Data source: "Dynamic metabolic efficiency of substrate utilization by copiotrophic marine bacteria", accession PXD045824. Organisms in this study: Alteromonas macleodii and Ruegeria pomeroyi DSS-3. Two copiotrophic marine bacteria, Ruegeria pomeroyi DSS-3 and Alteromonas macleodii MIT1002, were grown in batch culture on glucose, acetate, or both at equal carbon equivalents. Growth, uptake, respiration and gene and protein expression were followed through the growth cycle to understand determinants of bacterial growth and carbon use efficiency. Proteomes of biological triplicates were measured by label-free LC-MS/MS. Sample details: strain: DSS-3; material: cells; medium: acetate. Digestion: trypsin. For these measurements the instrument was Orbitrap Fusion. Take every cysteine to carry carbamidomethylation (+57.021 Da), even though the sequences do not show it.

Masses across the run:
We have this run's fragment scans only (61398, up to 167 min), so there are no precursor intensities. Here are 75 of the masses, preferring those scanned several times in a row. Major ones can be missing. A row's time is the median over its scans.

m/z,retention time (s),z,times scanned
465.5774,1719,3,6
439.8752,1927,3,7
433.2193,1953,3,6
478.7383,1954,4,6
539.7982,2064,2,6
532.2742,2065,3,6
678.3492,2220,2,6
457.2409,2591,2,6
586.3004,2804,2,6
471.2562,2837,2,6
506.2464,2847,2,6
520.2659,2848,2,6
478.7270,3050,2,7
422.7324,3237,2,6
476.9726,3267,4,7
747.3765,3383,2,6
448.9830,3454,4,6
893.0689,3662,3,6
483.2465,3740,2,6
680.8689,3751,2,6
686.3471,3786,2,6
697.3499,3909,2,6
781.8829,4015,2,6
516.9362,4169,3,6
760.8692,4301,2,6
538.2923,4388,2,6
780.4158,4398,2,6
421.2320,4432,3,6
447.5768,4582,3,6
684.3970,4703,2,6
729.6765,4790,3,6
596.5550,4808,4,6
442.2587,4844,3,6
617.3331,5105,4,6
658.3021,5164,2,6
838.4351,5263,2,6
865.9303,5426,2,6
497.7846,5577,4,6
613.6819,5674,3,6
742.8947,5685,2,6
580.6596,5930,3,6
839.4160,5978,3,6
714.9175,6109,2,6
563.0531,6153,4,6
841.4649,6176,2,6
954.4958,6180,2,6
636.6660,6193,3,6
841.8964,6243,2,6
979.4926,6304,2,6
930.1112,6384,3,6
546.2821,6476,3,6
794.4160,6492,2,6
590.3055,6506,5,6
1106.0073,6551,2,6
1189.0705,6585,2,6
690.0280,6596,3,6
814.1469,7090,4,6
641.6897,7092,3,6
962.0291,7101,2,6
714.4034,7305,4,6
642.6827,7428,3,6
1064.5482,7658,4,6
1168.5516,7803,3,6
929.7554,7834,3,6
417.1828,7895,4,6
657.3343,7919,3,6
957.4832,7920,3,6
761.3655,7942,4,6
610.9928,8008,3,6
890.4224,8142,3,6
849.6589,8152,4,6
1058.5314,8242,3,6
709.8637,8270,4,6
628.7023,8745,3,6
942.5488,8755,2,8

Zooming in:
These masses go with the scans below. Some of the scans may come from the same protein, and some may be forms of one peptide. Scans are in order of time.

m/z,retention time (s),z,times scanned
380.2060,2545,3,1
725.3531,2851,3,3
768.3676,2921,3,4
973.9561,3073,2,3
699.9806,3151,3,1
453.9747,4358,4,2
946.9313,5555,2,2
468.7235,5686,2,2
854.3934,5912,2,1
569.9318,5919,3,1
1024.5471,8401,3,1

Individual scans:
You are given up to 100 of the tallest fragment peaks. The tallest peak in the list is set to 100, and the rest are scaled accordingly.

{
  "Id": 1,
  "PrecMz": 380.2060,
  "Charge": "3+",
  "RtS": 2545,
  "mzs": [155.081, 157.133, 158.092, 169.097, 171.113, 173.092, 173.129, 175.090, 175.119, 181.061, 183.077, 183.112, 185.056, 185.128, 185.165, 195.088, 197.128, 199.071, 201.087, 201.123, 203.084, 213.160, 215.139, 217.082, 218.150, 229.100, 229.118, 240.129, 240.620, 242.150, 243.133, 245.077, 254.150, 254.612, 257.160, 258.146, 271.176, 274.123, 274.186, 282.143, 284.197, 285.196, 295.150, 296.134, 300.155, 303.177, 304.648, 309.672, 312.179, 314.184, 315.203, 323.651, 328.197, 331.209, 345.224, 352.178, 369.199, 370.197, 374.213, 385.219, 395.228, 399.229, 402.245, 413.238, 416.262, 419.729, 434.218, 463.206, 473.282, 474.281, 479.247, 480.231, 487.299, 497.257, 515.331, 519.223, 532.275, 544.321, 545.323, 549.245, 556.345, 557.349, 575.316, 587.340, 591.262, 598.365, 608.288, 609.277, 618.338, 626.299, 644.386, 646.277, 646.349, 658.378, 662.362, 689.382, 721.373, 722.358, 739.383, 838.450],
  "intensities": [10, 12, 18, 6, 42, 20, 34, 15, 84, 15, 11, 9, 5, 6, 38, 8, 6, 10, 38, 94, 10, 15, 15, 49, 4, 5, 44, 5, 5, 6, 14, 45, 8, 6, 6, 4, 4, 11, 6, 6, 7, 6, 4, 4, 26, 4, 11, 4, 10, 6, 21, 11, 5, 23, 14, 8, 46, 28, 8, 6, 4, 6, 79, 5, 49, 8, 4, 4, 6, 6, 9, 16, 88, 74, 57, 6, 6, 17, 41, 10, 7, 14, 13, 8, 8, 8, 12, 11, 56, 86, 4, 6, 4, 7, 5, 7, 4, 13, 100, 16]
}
Best hit: VEAVLEQGHR selected as M+1 (prob. 99%)
Protein: Pyridoxal phosphate homeostasis protein (SPO3429, Q5LMY3)
Marked peaks: 175.119 [y1], 312.179 [y2], 369.199 [y3], 497.257 [y4], 626.299 [y5], 739.383 [y6], 370.197 [y6++], 838.450 [y7], 419.729 [y7++], 229.118 [b2], 300.155 [b3], 158.092 [y1-NH3], 295.150 [y2-NH3], 479.247 [y4-H2O], 480.231 [y4-NH3], 240.620 [y4-NH3++], 608.288 [y5-H2O], 609.277 [y5-NH3], 304.648 [y5-H2O++], 721.373 [y6-H2O], 722.358 [y6-NH3], 282.143 [b3-H2O], 201.123 [a2], 284.197 [int(AVL)], 413.238 [int(EAVL)]

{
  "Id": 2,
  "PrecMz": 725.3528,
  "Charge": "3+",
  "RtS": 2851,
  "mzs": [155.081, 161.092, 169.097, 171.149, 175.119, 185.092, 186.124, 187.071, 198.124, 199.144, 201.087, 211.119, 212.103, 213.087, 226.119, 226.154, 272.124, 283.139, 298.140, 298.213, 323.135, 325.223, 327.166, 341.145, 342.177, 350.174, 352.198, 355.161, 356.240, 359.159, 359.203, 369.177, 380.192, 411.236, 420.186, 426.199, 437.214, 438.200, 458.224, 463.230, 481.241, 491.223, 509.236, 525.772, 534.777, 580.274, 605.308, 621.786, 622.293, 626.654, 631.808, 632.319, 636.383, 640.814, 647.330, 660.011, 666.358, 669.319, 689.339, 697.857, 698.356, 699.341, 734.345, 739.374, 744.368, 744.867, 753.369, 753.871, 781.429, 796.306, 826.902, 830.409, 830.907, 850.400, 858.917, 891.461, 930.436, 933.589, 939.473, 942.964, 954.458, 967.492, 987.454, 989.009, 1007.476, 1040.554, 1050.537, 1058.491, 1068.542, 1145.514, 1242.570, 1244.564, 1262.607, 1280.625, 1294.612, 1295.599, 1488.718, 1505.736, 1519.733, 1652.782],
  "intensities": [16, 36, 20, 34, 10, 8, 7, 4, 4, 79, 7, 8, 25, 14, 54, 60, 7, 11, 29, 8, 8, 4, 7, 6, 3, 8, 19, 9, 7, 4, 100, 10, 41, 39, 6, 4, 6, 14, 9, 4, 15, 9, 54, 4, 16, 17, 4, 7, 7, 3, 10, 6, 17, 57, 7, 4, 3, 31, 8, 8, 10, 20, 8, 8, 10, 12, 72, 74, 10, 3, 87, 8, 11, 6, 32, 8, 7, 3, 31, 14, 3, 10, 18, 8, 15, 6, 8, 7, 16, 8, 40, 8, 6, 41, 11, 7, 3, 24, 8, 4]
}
Best hit: ARKPAAGEGETPDPQPGGPAEAA (prob. 99%)
Protein: DUF4167 domain-containing protein (SPO2459, Q5LQM9)
Marked peaks: 161.092 [y2], 458.224 [y5], 669.319 [y8], 356.240 [b3], 781.429 [b8], 967.492 [b10], 1068.542 [b11], 534.777 [b11++], 1280.625 [b13], 640.814 [b13++], 689.339 [b14++], 1505.736 [b15], 753.369 [b15++], 830.409 [b17++], 858.917 [b18++], 942.964 [b20++], 1007.476 [b21++], 272.124 [y3-H2O], 211.119 [b2-NH3], 1050.537 [b11-H2O], 525.772 [b11-H2O++], 1262.607 [b13-H2O], 631.808 [b13-H2O++], 1488.718 [b15-NH3], 744.368 [b15-H2O++], 850.400 [b18-NH3++], 1040.554 [a11], 212.103 [int(PGG)], 226.119 [int(GPA)], 283.139 [int(QPG)], 298.140 [int(PAE)], 341.145 [int(DPQ)], 355.161 [int(GPAE)], 369.177 [int(PAEA)], 380.192 [int(PQPG)], 426.199 [int(PAAGE)], 437.214 [int(PQPGG)], 438.200 [int(PDPQ)], 509.236 [int(PGGPAE)], 744.867 [b15-H2O++ isotope], 753.871 [b15++ isotope], 830.907 [b17++ isotope]

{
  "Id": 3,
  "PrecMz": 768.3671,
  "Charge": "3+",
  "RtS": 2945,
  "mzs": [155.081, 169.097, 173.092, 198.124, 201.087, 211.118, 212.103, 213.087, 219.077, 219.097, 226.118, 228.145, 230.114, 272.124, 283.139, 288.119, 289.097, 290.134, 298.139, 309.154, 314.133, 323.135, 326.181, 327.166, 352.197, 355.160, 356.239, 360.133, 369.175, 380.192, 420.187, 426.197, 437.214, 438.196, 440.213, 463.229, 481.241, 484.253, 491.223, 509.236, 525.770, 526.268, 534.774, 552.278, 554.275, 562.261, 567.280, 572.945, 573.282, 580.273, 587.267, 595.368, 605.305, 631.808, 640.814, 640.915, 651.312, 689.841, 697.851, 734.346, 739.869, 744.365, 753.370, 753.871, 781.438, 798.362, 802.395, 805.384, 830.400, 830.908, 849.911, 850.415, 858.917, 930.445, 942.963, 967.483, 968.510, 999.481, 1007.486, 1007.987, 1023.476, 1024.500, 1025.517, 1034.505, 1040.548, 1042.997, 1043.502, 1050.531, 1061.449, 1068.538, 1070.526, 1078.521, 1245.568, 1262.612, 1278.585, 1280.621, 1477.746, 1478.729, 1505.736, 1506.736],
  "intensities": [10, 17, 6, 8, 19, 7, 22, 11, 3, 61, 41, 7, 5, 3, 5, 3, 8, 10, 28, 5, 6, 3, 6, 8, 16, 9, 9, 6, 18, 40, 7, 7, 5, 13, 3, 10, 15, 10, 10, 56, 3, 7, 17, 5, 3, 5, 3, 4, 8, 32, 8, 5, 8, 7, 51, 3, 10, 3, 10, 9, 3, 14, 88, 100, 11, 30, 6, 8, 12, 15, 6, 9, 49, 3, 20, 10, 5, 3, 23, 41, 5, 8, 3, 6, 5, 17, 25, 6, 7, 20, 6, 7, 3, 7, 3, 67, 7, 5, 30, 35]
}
Compared with scan 2, this peptide measures about 129.04 Da heavier. Recurring here: that scan's b13, b13++, b15, b15++, b17++, b18++, b20++ and b21++. Moved by the same mass: scan 2's y2 to 290.134 (y3 here), y5 to 587.267 (y6 here), y8 to 798.362 (y9 here).
Best hit: ARKPAAGEGETPDPQPGGPAEAAE (prob. 99%)
Protein: DUF4167 domain-containing protein (SPO2459, Q5LQM9)
Marked peaks: 219.097 [y2], 290.134 [y3], 587.267 [y6], 798.362 [y9], 1023.476 [y11], 228.145 [b2], 356.239 [b3], 595.368 [b6], 781.438 [b8], 967.483 [b10], 484.253 [b10++], 1068.538 [b11], 534.774 [b11++], 1280.621 [b13], 640.814 [b13++], 1505.736 [b15], 753.370 [b15++], 830.400 [b17++], 858.917 [b18++], 942.963 [b20++], 1007.486 [b21++], 1042.997 [b22++], 1078.521 [b23++], 201.087 [y2-H2O], 272.124 [y3-H2O], 211.118 [b2-NH3], 1050.531 [b11-H2O], 525.770 [b11-H2O++], 1262.612 [b13-H2O], 631.808 [b13-H2O++], 744.365 [b15-H2O++], 849.911 [b18-H2O++], 1040.548 [a11], 1477.746 [a15], 155.081 [int(PG)], 169.097 [int(PA)], 198.124 [int(PQ-CO)], 212.103 [int(PGG)], 213.087 [int(PD)], 226.118 [int(PQ)], 283.139 [int(QPG)], 288.119 [int(GET)], 298.139 [int(PAE)], 309.154 [int(PGGP)], 314.133 [int(TPD)], 355.160 [int(GPAE)], 369.175 [int(PAEA)], 380.192 [int(PQPG)], 426.197 [int(PAAGE)], 437.214 [int(PQPGG)], 438.196 [int(PDPQ)], 440.213 [int(PAEAA)], 509.236 [int(PGGPAE)], 753.871 [b15++ isotope], 830.908 [b17++ isotope], 850.415 [b18-H2O++ isotope], 1007.987 [b21++ isotope], 1043.502 [b22++ isotope], 1506.736 [b15 isotope]

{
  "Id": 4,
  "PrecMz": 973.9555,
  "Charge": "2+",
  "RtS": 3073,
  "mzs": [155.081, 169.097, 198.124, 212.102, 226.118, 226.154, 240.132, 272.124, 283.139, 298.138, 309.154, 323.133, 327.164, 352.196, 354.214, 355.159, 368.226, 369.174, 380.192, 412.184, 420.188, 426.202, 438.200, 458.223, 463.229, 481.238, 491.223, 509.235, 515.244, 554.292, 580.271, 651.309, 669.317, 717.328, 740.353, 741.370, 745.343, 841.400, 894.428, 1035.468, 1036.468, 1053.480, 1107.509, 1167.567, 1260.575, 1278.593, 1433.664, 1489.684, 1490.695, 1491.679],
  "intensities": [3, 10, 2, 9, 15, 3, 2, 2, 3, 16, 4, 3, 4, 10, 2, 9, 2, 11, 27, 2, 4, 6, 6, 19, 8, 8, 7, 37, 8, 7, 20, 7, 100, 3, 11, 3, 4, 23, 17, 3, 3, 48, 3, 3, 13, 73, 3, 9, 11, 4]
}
Against scan 2, the neutral mass is about 227.14 Da lighter. Shared peaks include that scan's y5 and y8. Shifted by that mass: that scan's b8 to 554.292 (b6 here), b10 to 740.353 (b8 here), b11 to 841.400 (b9 here), b13 to 1053.480 (b11 here), b15 to 1278.593 (b13 here).
Best hit: KPAAGEGETPDPQPGGPAEAA (prob. 90%)
Protein: DUF4167 domain-containing protein (SPO2459, Q5LQM9)
Marked peaks: 458.223 [y5], 515.244 [y6], 669.317 [y8], 894.428 [y10], 226.154 [b2], 368.226 [b4], 554.292 [b6], 740.353 [b8], 841.400 [b9], 1053.480 [b11], 1278.593 [b13], 1489.684 [b16], 745.343 [b16++], 272.124 [y3-H2O], 651.309 [y8-H2O], 1035.468 [b11-H2O], 1260.575 [b13-H2O], 155.081 [int(PG)], 169.097 [int(PA)], 198.124 [int(PQ-CO)], 212.102 [int(PGG)], 226.118 [int(PQ)], 240.132 [int(PAA)], 283.139 [int(QPG)], 298.138 [int(PAE)], 309.154 [int(PGGP)], 355.159 [int(GPAE)], 369.174 [int(PAEA)], 380.192 [int(PQPG)], 438.200 [int(PDPQ)], 509.235 [int(PGGPAE)], 1036.468 [b11-H2O isotope], 1490.695 [b16 isotope]

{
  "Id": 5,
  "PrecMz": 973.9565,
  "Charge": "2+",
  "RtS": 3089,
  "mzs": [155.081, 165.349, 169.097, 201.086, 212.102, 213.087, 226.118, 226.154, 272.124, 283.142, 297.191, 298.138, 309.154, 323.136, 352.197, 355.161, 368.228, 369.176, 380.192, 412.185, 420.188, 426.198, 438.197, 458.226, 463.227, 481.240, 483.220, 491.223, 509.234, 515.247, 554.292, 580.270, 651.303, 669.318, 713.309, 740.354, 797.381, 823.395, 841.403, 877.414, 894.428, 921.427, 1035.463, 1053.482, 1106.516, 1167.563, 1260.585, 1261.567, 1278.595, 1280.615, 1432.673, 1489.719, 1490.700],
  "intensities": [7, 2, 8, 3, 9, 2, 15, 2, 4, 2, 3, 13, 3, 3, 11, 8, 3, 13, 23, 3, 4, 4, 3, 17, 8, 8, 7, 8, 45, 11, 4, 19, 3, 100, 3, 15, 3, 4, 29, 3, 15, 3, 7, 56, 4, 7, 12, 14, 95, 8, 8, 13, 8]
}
The same precursor as scan 4 and at about the same time. The peaks in common include that scan's b8, b9, b11, b13, y5, y6, y8 and y10.
Best hit: KPAAGEGETPDPQPGGPAEAA (prob. 99%)
Protein: DUF4167 domain-containing protein (SPO2459, Q5LQM9)
Marked peaks: 458.226 [y5], 515.247 [y6], 669.318 [y8], 797.381 [y9], 894.428 [y10], 1106.516 [y12], 226.154 [b2], 297.191 [b3], 368.228 [b4], 554.292 [b6], 740.354 [b8], 841.403 [b9], 1053.482 [b11], 1278.595 [b13], 1432.673 [b15], 272.124 [y3-H2O], 651.303 [y8-H2O], 823.395 [b9-H2O], 921.427 [b10-NH3], 1035.463 [b11-H2O], 1260.585 [b13-H2O], 1261.567 [b13-NH3], 155.081 [int(PG)], 169.097 [int(PA)], 201.086 [int(AE)], 212.102 [int(PGG)], 213.087 [int(PD)], 226.118 [int(PQ)], 283.142 [int(QPG)], 298.138 [int(PAE)], 309.154 [int(PGGP)], 355.161 [int(GPAE)], 369.176 [int(PAEA)], 380.192 [int(PQPG)], 426.198 [int(PAAGE)], 438.197 [int(PDPQ)], 483.220 [int(PAAGEG)], 509.234 [int(PGGPAE)]

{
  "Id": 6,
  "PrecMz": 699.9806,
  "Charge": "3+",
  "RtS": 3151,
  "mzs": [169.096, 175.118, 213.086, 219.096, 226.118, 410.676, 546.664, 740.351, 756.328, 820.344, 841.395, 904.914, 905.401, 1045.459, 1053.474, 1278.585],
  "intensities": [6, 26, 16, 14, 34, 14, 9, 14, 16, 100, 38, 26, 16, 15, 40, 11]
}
Best hit: KPAAGEGETPDPQPGGPAEAAE with a sodium ion in place of a proton (+21.982 Da); the site is not settled (prob. 40%) or anything else (prob. 60%)
Protein: DUF4167 domain-containing protein (SPO2459, Q5LQM9), if the peptide is right
Marked peaks: 219.096 [y2], 820.344 [y9], 1045.459 [y11], 740.351 [b8], 841.395 [b9], 1053.474 [b11], 1278.585 [b13], 904.914 [b19++], 169.096 [int(PA)], 213.086 [int(PD)], 226.118 [int(PQ)]

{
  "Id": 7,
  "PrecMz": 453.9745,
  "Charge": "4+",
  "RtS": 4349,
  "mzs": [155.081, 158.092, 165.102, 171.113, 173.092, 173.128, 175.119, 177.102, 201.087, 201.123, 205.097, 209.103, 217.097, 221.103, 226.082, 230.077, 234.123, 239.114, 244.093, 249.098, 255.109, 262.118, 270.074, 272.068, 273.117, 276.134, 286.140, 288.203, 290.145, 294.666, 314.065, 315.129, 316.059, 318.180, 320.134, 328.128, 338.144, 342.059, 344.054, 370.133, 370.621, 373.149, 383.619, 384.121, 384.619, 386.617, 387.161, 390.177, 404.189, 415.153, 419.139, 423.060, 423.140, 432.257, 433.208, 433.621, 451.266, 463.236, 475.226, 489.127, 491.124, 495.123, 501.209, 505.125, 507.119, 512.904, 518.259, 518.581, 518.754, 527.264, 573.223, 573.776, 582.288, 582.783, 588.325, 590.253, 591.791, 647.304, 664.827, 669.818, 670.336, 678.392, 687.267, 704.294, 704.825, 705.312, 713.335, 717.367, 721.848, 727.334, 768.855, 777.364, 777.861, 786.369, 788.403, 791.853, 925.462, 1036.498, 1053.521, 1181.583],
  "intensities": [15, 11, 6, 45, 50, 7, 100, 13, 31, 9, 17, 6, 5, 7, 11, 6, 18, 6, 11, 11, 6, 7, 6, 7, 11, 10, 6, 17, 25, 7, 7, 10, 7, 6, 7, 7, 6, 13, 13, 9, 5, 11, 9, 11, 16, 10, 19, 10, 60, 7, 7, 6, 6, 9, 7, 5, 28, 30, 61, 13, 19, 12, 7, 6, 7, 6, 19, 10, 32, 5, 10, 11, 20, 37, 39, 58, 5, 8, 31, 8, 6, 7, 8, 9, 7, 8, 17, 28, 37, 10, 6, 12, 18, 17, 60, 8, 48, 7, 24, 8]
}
Best hit: VAAENFQQHAEHYLR (prob. 99%)
Protein: DUF4167 domain-containing protein (SPO2459, Q5LQM9)
Marked peaks: 175.119 [y1], 288.203 [y2], 451.266 [y3], 588.325 [y4], 294.666 [y4++], 717.367 [y5], 788.403 [y6], 925.462 [y7], 463.236 [y7++], 1053.521 [y8], 527.264 [y8++], 1181.583 [y9], 664.827 [y10++], 721.848 [y11++], 786.369 [y12++], 171.113 [b2], 158.092 [y1-NH3], 1036.498 [y8-NH3], 518.259 [y8-H2O++], 518.754 [y8-NH3++], 582.288 [y9-H2O++], 582.783 [y9-NH3++], 713.335 [y11-NH3++], 777.364 [y12-H2O++], 777.861 [y12-NH3++], 173.092 [int(AE-CO)], 201.087 [int(AE)], 209.103 [int(HA)], 226.082 [int(EN-H2O)], 234.123 [int(NF-CO)], 244.093 [int(EN)], 262.118 [int(NF)], 276.134 [int(FQ)], 315.129 [int(AEN)], 320.134 [int(HAE-H2O)], 338.144 [int(HAE)], 390.177 [int(NFQ)], 501.209 [int(AEHY)]

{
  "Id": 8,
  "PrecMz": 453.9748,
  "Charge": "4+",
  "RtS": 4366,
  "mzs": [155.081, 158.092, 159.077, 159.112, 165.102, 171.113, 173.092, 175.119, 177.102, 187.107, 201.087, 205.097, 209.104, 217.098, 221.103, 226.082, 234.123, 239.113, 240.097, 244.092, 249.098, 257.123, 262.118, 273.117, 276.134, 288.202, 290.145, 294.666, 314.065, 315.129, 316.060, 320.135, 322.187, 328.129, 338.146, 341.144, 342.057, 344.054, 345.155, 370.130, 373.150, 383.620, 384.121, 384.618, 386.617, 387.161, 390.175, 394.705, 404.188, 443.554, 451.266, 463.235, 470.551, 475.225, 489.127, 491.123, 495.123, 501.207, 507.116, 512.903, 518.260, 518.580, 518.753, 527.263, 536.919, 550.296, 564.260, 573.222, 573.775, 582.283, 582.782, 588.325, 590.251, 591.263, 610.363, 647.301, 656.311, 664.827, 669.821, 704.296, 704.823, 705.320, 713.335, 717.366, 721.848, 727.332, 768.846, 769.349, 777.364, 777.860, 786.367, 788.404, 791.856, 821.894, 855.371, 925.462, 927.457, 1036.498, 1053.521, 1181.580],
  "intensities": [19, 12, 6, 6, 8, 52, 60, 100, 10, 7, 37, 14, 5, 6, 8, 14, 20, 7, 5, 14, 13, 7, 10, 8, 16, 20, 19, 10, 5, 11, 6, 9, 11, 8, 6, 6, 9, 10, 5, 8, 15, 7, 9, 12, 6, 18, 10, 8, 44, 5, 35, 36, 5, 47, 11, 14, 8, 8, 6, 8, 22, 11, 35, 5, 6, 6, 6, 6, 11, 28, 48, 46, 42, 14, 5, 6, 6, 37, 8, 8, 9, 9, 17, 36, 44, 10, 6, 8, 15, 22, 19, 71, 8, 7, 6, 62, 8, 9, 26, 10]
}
The same precursor as scan 7 and at about the same time. Recurring here: that scan's y7, y7++, y8, y8++, y9, y10++, y11++ and y12++.
Best hit: VAAENFQQHAEHYLR (prob. 99%)
Protein: DUF4167 domain-containing protein (SPO2459, Q5LQM9)
Marked peaks: 175.119 [y1], 288.202 [y2], 451.266 [y3], 588.325 [y4], 294.666 [y4++], 717.366 [y5], 788.404 [y6], 394.705 [y6++], 925.462 [y7], 463.235 [y7++], 1053.521 [y8], 527.263 [y8++], 1181.580 [y9], 664.827 [y10++], 443.554 [y10+++], 721.848 [y11++], 786.367 [y12++], 821.894 [y13++], 171.113 [b2], 158.092 [y1-NH3], 1036.498 [y8-NH3], 518.260 [y8-H2O++], 518.753 [y8-NH3++], 582.283 [y9-H2O++], 582.782 [y9-NH3++], 656.311 [y10-NH3++], 713.335 [y11-NH3++], 777.364 [y12-H2O++], 777.860 [y12-NH3++], 173.092 [int(AE-CO)], 201.087 [int(AE)], 209.104 [int(HA)], 226.082 [int(EN-H2O)], 234.123 [int(NF-CO)], 244.092 [int(EN)], 257.123 [int(QQ)], 262.118 [int(NF)], 276.134 [int(FQ)], 315.129 [int(AEN)], 320.135 [int(HAE-H2O)], 338.146 [int(HAE)], 390.175 [int(NFQ)], 501.207 [int(AEHY)]

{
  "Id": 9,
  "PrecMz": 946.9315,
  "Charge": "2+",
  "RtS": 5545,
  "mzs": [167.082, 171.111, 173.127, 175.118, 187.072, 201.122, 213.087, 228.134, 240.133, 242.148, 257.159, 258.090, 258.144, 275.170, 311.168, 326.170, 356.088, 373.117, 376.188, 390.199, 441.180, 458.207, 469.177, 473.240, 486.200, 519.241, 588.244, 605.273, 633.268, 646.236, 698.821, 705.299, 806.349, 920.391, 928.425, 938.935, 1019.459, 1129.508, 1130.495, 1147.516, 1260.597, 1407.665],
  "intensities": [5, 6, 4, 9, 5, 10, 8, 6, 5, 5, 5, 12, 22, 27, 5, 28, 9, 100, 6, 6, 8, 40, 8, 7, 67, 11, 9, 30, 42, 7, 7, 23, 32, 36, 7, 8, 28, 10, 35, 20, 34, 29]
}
Best hit: CPDLFIQVNTGEEDQK (prob. 90%)
Protein: Pyridoxal phosphate homeostasis protein (SPO3429, Q5LMY3)
Marked peaks: 275.170 [y2], 390.199 [y3], 519.241 [y4], 705.299 [y6], 806.349 [y7], 920.391 [y8], 1019.459 [y9], 1147.516 [y10], 1260.597 [y11], 1407.665 [y12], 258.090 [b2], 373.117 [b3], 486.200 [b4], 633.268 [b5], 257.159 [y2-H2O], 258.144 [y2-NH3], 1129.508 [y10-H2O], 1130.495 [y10-NH3], 458.207 [a4], 605.273 [a5], 187.072 [int(GE)], 213.087 [int(PD)], 228.134 [int(QV)], 242.148 [int(IQ)], 326.170 [int(PDL)], 473.240 [int(PDLF)]

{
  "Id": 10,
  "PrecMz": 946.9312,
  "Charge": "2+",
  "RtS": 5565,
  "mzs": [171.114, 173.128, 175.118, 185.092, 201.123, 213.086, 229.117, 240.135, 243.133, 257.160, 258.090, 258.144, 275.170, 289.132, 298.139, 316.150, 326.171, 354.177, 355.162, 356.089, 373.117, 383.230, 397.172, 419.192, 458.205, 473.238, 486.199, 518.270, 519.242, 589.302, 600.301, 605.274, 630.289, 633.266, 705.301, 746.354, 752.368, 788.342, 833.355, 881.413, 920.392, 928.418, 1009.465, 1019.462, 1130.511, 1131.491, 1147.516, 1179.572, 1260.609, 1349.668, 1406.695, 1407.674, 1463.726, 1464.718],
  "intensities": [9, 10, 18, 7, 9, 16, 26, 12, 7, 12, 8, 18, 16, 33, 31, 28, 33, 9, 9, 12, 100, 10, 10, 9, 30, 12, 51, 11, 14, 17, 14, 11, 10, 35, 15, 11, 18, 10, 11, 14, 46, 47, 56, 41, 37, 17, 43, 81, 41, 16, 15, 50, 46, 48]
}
Same precursor as scan 9 and at about the same time. Shared peaks include scan 9's y2, y4, y6, y8, y9, y10, y11 and y12.
Best hit: CPDLFIQVNTGEEDQK (prob. 90%)
Protein: Pyridoxal phosphate homeostasis protein (SPO3429, Q5LMY3)
Marked peaks: 275.170 [y2], 519.242 [y4], 705.301 [y6], 920.392 [y8], 1019.462 [y9], 1147.516 [y10], 1260.609 [y11], 1407.674 [y12], 258.090 [b2], 373.117 [b3], 486.199 [b4], 633.266 [b5], 746.354 [b6], 257.160 [y2-H2O], 258.144 [y2-NH3], 788.342 [y7-H2O], 752.368 [y13-NH3++], 458.205 [a4], 605.274 [a5], 185.092 [int(PD-CO)], 201.123 [int(DL-CO)], 213.086 [int(PD)], 229.117 [int(DL)], 326.171 [int(PDL)], 473.238 [int(PDLF)]

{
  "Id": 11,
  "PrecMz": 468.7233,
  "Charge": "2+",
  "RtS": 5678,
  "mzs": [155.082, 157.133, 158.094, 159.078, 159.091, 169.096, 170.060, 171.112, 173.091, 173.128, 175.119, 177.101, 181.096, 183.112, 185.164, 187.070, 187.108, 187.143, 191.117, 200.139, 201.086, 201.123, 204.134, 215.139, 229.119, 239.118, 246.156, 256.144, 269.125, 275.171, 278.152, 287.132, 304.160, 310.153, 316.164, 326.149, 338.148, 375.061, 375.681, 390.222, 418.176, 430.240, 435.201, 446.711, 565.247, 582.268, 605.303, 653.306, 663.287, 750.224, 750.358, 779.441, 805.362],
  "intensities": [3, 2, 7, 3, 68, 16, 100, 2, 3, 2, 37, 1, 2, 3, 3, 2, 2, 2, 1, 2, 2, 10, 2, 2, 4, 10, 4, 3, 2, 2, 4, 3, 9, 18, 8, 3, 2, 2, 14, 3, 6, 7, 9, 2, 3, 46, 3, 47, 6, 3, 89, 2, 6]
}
Best hit: WPAFMER (prob. 99%)
Protein: Pyridoxal phosphate homeostasis protein (SPO3429, Q5LMY3)
Marked peaks: 175.119 [y1], 304.160 [y2], 435.201 [y3], 582.268 [y4], 653.306 [y5], 750.358 [y6], 375.681 [y6++], 158.094 [y1-NH3], 287.132 [y2-NH3], 418.176 [y3-NH3], 565.247 [y4-NH3], 256.144 [a2], 169.096 [int(PA)], 316.164 [int(PAF)], 159.091 [imm. W]

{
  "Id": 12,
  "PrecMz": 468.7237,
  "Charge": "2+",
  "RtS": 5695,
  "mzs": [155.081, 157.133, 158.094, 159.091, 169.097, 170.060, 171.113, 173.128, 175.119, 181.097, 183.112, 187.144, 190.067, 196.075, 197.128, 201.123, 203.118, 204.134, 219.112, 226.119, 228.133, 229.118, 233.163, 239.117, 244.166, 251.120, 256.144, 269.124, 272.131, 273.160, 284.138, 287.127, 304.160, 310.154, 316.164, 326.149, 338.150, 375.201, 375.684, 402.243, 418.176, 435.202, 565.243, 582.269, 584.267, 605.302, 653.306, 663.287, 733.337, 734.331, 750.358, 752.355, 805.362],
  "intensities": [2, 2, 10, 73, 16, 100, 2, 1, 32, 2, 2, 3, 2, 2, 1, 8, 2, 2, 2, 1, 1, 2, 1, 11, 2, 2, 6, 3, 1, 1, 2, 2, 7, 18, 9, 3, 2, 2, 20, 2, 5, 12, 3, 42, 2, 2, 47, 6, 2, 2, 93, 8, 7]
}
Same precursor as scan 11 and at about the same time. Recurring here: that scan's y1, y2, y3, y4, y5, y6 and y6++.
Best hit: WPAFMER (prob. 99%)
Protein: Pyridoxal phosphate homeostasis protein (SPO3429, Q5LMY3)
Marked peaks: 175.119 [y1], 304.160 [y2], 435.202 [y3], 582.269 [y4], 653.306 [y5], 750.358 [y6], 375.684 [y6++], 284.138 [b2], 158.094 [y1-NH3], 418.176 [y3-NH3], 565.243 [y4-NH3], 733.337 [y6-NH3], 256.144 [a2], 169.097 [int(PA)], 219.112 [int(AF)], 316.164 [int(PAF)], 159.091 [imm. W]

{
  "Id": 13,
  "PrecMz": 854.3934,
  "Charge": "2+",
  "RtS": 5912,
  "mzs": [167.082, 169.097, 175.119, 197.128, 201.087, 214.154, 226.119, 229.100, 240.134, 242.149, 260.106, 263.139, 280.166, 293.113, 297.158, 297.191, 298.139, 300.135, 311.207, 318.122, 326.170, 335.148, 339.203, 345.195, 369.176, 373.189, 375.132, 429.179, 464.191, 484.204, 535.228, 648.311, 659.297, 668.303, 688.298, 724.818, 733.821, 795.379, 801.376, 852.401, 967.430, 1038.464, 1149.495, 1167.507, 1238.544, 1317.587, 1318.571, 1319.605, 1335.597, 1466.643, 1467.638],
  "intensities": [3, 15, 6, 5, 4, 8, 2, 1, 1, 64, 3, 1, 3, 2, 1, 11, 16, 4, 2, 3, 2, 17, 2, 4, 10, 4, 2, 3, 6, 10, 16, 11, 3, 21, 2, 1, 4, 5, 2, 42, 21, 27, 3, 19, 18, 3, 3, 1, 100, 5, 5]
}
Best hit: AGIMPAEADGFIAECR (prob. 99%)
Protein: Pyridoxal phosphate homeostasis protein (SPO3429, Q5LMY3)
Marked peaks: 175.119 [y1], 335.148 [y2], 464.191 [y3], 535.228 [y4], 648.311 [y5], 795.379 [y6], 852.401 [y7], 967.430 [y8], 1038.464 [y9], 1167.507 [y10], 1238.544 [y11], 1335.597 [y12], 668.303 [y12++], 1466.643 [y13], 733.821 [y13++], 242.149 [b3], 373.189 [b4], 318.122 [y2-NH3], 1149.495 [y10-H2O], 1317.587 [y12-H2O], 1318.571 [y12-NH3], 659.297 [y12-H2O++], 724.818 [y13-H2O++], 214.154 [a3], 345.195 [a4], 169.097 [int(PA)], 201.087 [int(AE)], 229.100 [int(MP)], 298.139 [int(PAE)], 300.135 [int(MPA)], 369.176 [int(PAEA)], 429.179 [int(MPAE)], 484.204 [int(PAEAD)], 1467.638 [y13 isotope]

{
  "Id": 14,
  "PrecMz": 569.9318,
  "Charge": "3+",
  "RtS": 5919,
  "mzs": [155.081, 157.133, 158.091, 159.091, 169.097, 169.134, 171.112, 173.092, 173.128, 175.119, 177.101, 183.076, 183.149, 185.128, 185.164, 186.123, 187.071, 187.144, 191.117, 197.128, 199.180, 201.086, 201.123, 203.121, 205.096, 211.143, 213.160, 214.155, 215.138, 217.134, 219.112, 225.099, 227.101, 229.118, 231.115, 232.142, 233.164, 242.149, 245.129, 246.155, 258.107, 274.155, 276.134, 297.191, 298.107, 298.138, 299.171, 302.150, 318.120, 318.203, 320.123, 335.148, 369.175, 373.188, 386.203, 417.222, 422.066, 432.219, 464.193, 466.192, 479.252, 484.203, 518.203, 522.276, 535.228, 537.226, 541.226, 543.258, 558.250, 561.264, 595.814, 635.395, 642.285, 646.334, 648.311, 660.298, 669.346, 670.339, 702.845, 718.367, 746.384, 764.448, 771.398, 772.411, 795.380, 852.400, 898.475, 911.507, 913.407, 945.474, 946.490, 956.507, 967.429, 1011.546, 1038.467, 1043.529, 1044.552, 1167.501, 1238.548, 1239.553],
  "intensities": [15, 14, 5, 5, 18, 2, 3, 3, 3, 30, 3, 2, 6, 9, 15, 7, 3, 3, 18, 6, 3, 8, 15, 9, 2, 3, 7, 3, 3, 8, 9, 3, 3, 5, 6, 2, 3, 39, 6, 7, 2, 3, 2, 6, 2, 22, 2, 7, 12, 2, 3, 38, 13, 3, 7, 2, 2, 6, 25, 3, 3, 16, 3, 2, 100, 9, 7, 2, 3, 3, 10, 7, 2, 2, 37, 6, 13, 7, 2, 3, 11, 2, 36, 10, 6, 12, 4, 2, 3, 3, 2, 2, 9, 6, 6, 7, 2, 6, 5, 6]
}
Same neutral mass as scan 13, in a different charge state and at about the same time. Recurring here: that scan's y4, y5, y6, y7, y8, y9, y10 and y11.
Best hit: AGIMPAEADGFIAECR (prob. 99%)
Protein: Pyridoxal phosphate homeostasis protein (SPO3429, Q5LMY3)
Marked peaks: 175.119 [y1], 335.148 [y2], 464.193 [y3], 535.228 [y4], 648.311 [y5], 795.380 [y6], 852.400 [y7], 967.429 [y8], 1038.467 [y9], 1167.501 [y10], 1238.548 [y11], 242.149 [b3], 373.188 [b4], 913.407 [b10], 158.091 [y1-NH3], 318.120 [y2-NH3], 518.203 [y4-NH3], 214.155 [a3], 298.138 [int(PAE)], 302.150 [int(GIM)], 320.123 [int(DGF)], 369.175 [int(PAEA)], 484.203 [int(PAEAD)], 541.226 [int(PAEADG)], 1239.553 [y11 isotope]

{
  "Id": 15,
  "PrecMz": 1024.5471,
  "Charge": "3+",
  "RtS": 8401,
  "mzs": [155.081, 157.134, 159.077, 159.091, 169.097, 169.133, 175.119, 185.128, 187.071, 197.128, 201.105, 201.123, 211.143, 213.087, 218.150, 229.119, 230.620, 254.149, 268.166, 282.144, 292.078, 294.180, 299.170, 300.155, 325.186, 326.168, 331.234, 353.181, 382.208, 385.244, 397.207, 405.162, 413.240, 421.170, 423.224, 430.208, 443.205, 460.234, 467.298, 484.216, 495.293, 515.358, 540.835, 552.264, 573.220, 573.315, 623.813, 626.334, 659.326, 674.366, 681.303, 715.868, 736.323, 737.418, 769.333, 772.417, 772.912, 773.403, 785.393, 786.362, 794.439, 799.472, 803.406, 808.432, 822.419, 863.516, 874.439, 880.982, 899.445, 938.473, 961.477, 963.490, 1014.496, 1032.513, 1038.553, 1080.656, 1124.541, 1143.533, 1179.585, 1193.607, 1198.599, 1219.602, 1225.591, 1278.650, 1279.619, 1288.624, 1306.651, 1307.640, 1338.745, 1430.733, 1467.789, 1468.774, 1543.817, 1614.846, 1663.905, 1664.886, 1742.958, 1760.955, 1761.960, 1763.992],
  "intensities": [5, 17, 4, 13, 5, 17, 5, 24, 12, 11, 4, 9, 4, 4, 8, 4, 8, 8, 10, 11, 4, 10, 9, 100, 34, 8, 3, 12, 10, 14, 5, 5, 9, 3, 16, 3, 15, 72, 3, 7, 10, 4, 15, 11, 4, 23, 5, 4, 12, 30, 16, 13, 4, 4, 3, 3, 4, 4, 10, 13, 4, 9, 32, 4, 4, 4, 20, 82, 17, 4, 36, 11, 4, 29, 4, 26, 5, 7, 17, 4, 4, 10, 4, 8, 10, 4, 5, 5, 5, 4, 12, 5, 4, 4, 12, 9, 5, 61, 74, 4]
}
Best hit: ALDLPVQGLMCIPPVEEEPALHFALLAK (prob. 99%)
Protein: Pyridoxal phosphate homeostasis protein (SPO3429, Q5LMY3)
Marked peaks: 218.150 [y2], 331.234 [y3], 515.358 [y5], 1080.656 [y10], 540.835 [y10++], 1338.745 [y12], 1467.789 [y13], 1663.905 [y15], 1760.955 [y16], 880.982 [y16++], 185.128 [b2], 300.155 [b3], 413.240 [b4], 737.418 [b7], 794.439 [b8], 1198.599 [b11], 201.123 [y2-NH3], 1742.958 [y16-H2O], 282.144 [b3-H2O], 157.134 [a2], 385.244 [a4], 294.180 [int(PPV)], 299.170 [int(QGL)], 325.186 [int(PVQ)], 382.208 [int(PVQG)], 405.162 [int(LMC)], 423.224 [int(PPVE)], 430.208 [int(QGLM)], 495.293 [int(PVQGL)], 552.264 [int(PPVEE)], 626.334 [int(PVQGLM)], 1761.960 [y16 isotope]

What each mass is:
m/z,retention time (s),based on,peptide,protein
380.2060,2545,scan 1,VEAVLEQGHR selected as M+1,Pyridoxal phosphate homeostasis protein (Q5LMY3)
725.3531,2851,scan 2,ARKPAAGEGETPDPQPGGPAEAA,DUF4167 domain-containing protein (Q5LQM9)
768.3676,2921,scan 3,ARKPAAGEGETPDPQPGGPAEAAE,DUF4167 domain-containing protein (Q5LQM9)
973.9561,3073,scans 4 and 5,KPAAGEGETPDPQPGGPAEAA,DUF4167 domain-containing protein (Q5LQM9)
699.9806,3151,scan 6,KPAAGEGETPDPQPGGPAEAAE with a sodium ion in place of a proton (+21.982 Da) (unlocalised) (only a guess),"DUF4167 domain-containing protein (Q5LQM9), if the peptide is right"
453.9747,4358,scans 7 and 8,VAAENFQQHAEHYLR,DUF4167 domain-containing protein (Q5LQM9)
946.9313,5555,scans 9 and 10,CPDLFIQVNTGEEDQK,Pyridoxal phosphate homeostasis protein (Q5LMY3)
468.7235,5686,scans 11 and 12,WPAFMER,Pyridoxal phosphate homeostasis protein (Q5LMY3)
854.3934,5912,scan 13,AGIMPAEADGFIAECR,Pyridoxal phosphate homeostasis protein (Q5LMY3)
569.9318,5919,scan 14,AGIMPAEADGFIAECR,Pyridoxal phosphate homeostasis protein (Q5LMY3)
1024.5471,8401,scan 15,ALDLPVQGLMCIPPVEEEPALHFALLAK,Pyridoxal phosphate homeostasis protein (Q5LMY3)

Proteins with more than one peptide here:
- Scans 1, 9, 10, 11, 12, 13, 14 and 15: 5 peptides of Pyridoxal phosphate homeostasis protein (SPO3429, Q5LMY3). These scans cover residues 51-60, 74-80 and 129-188 of its 232 residues.
- Scans 2, 3, 4, 5, 7 and 8: 4 peptides of DUF4167 domain-containing protein (SPO2459, Q5LQM9). These scans cover residues 86-100 and 213-236 of its 236 residues. Scan 6 may belong here too.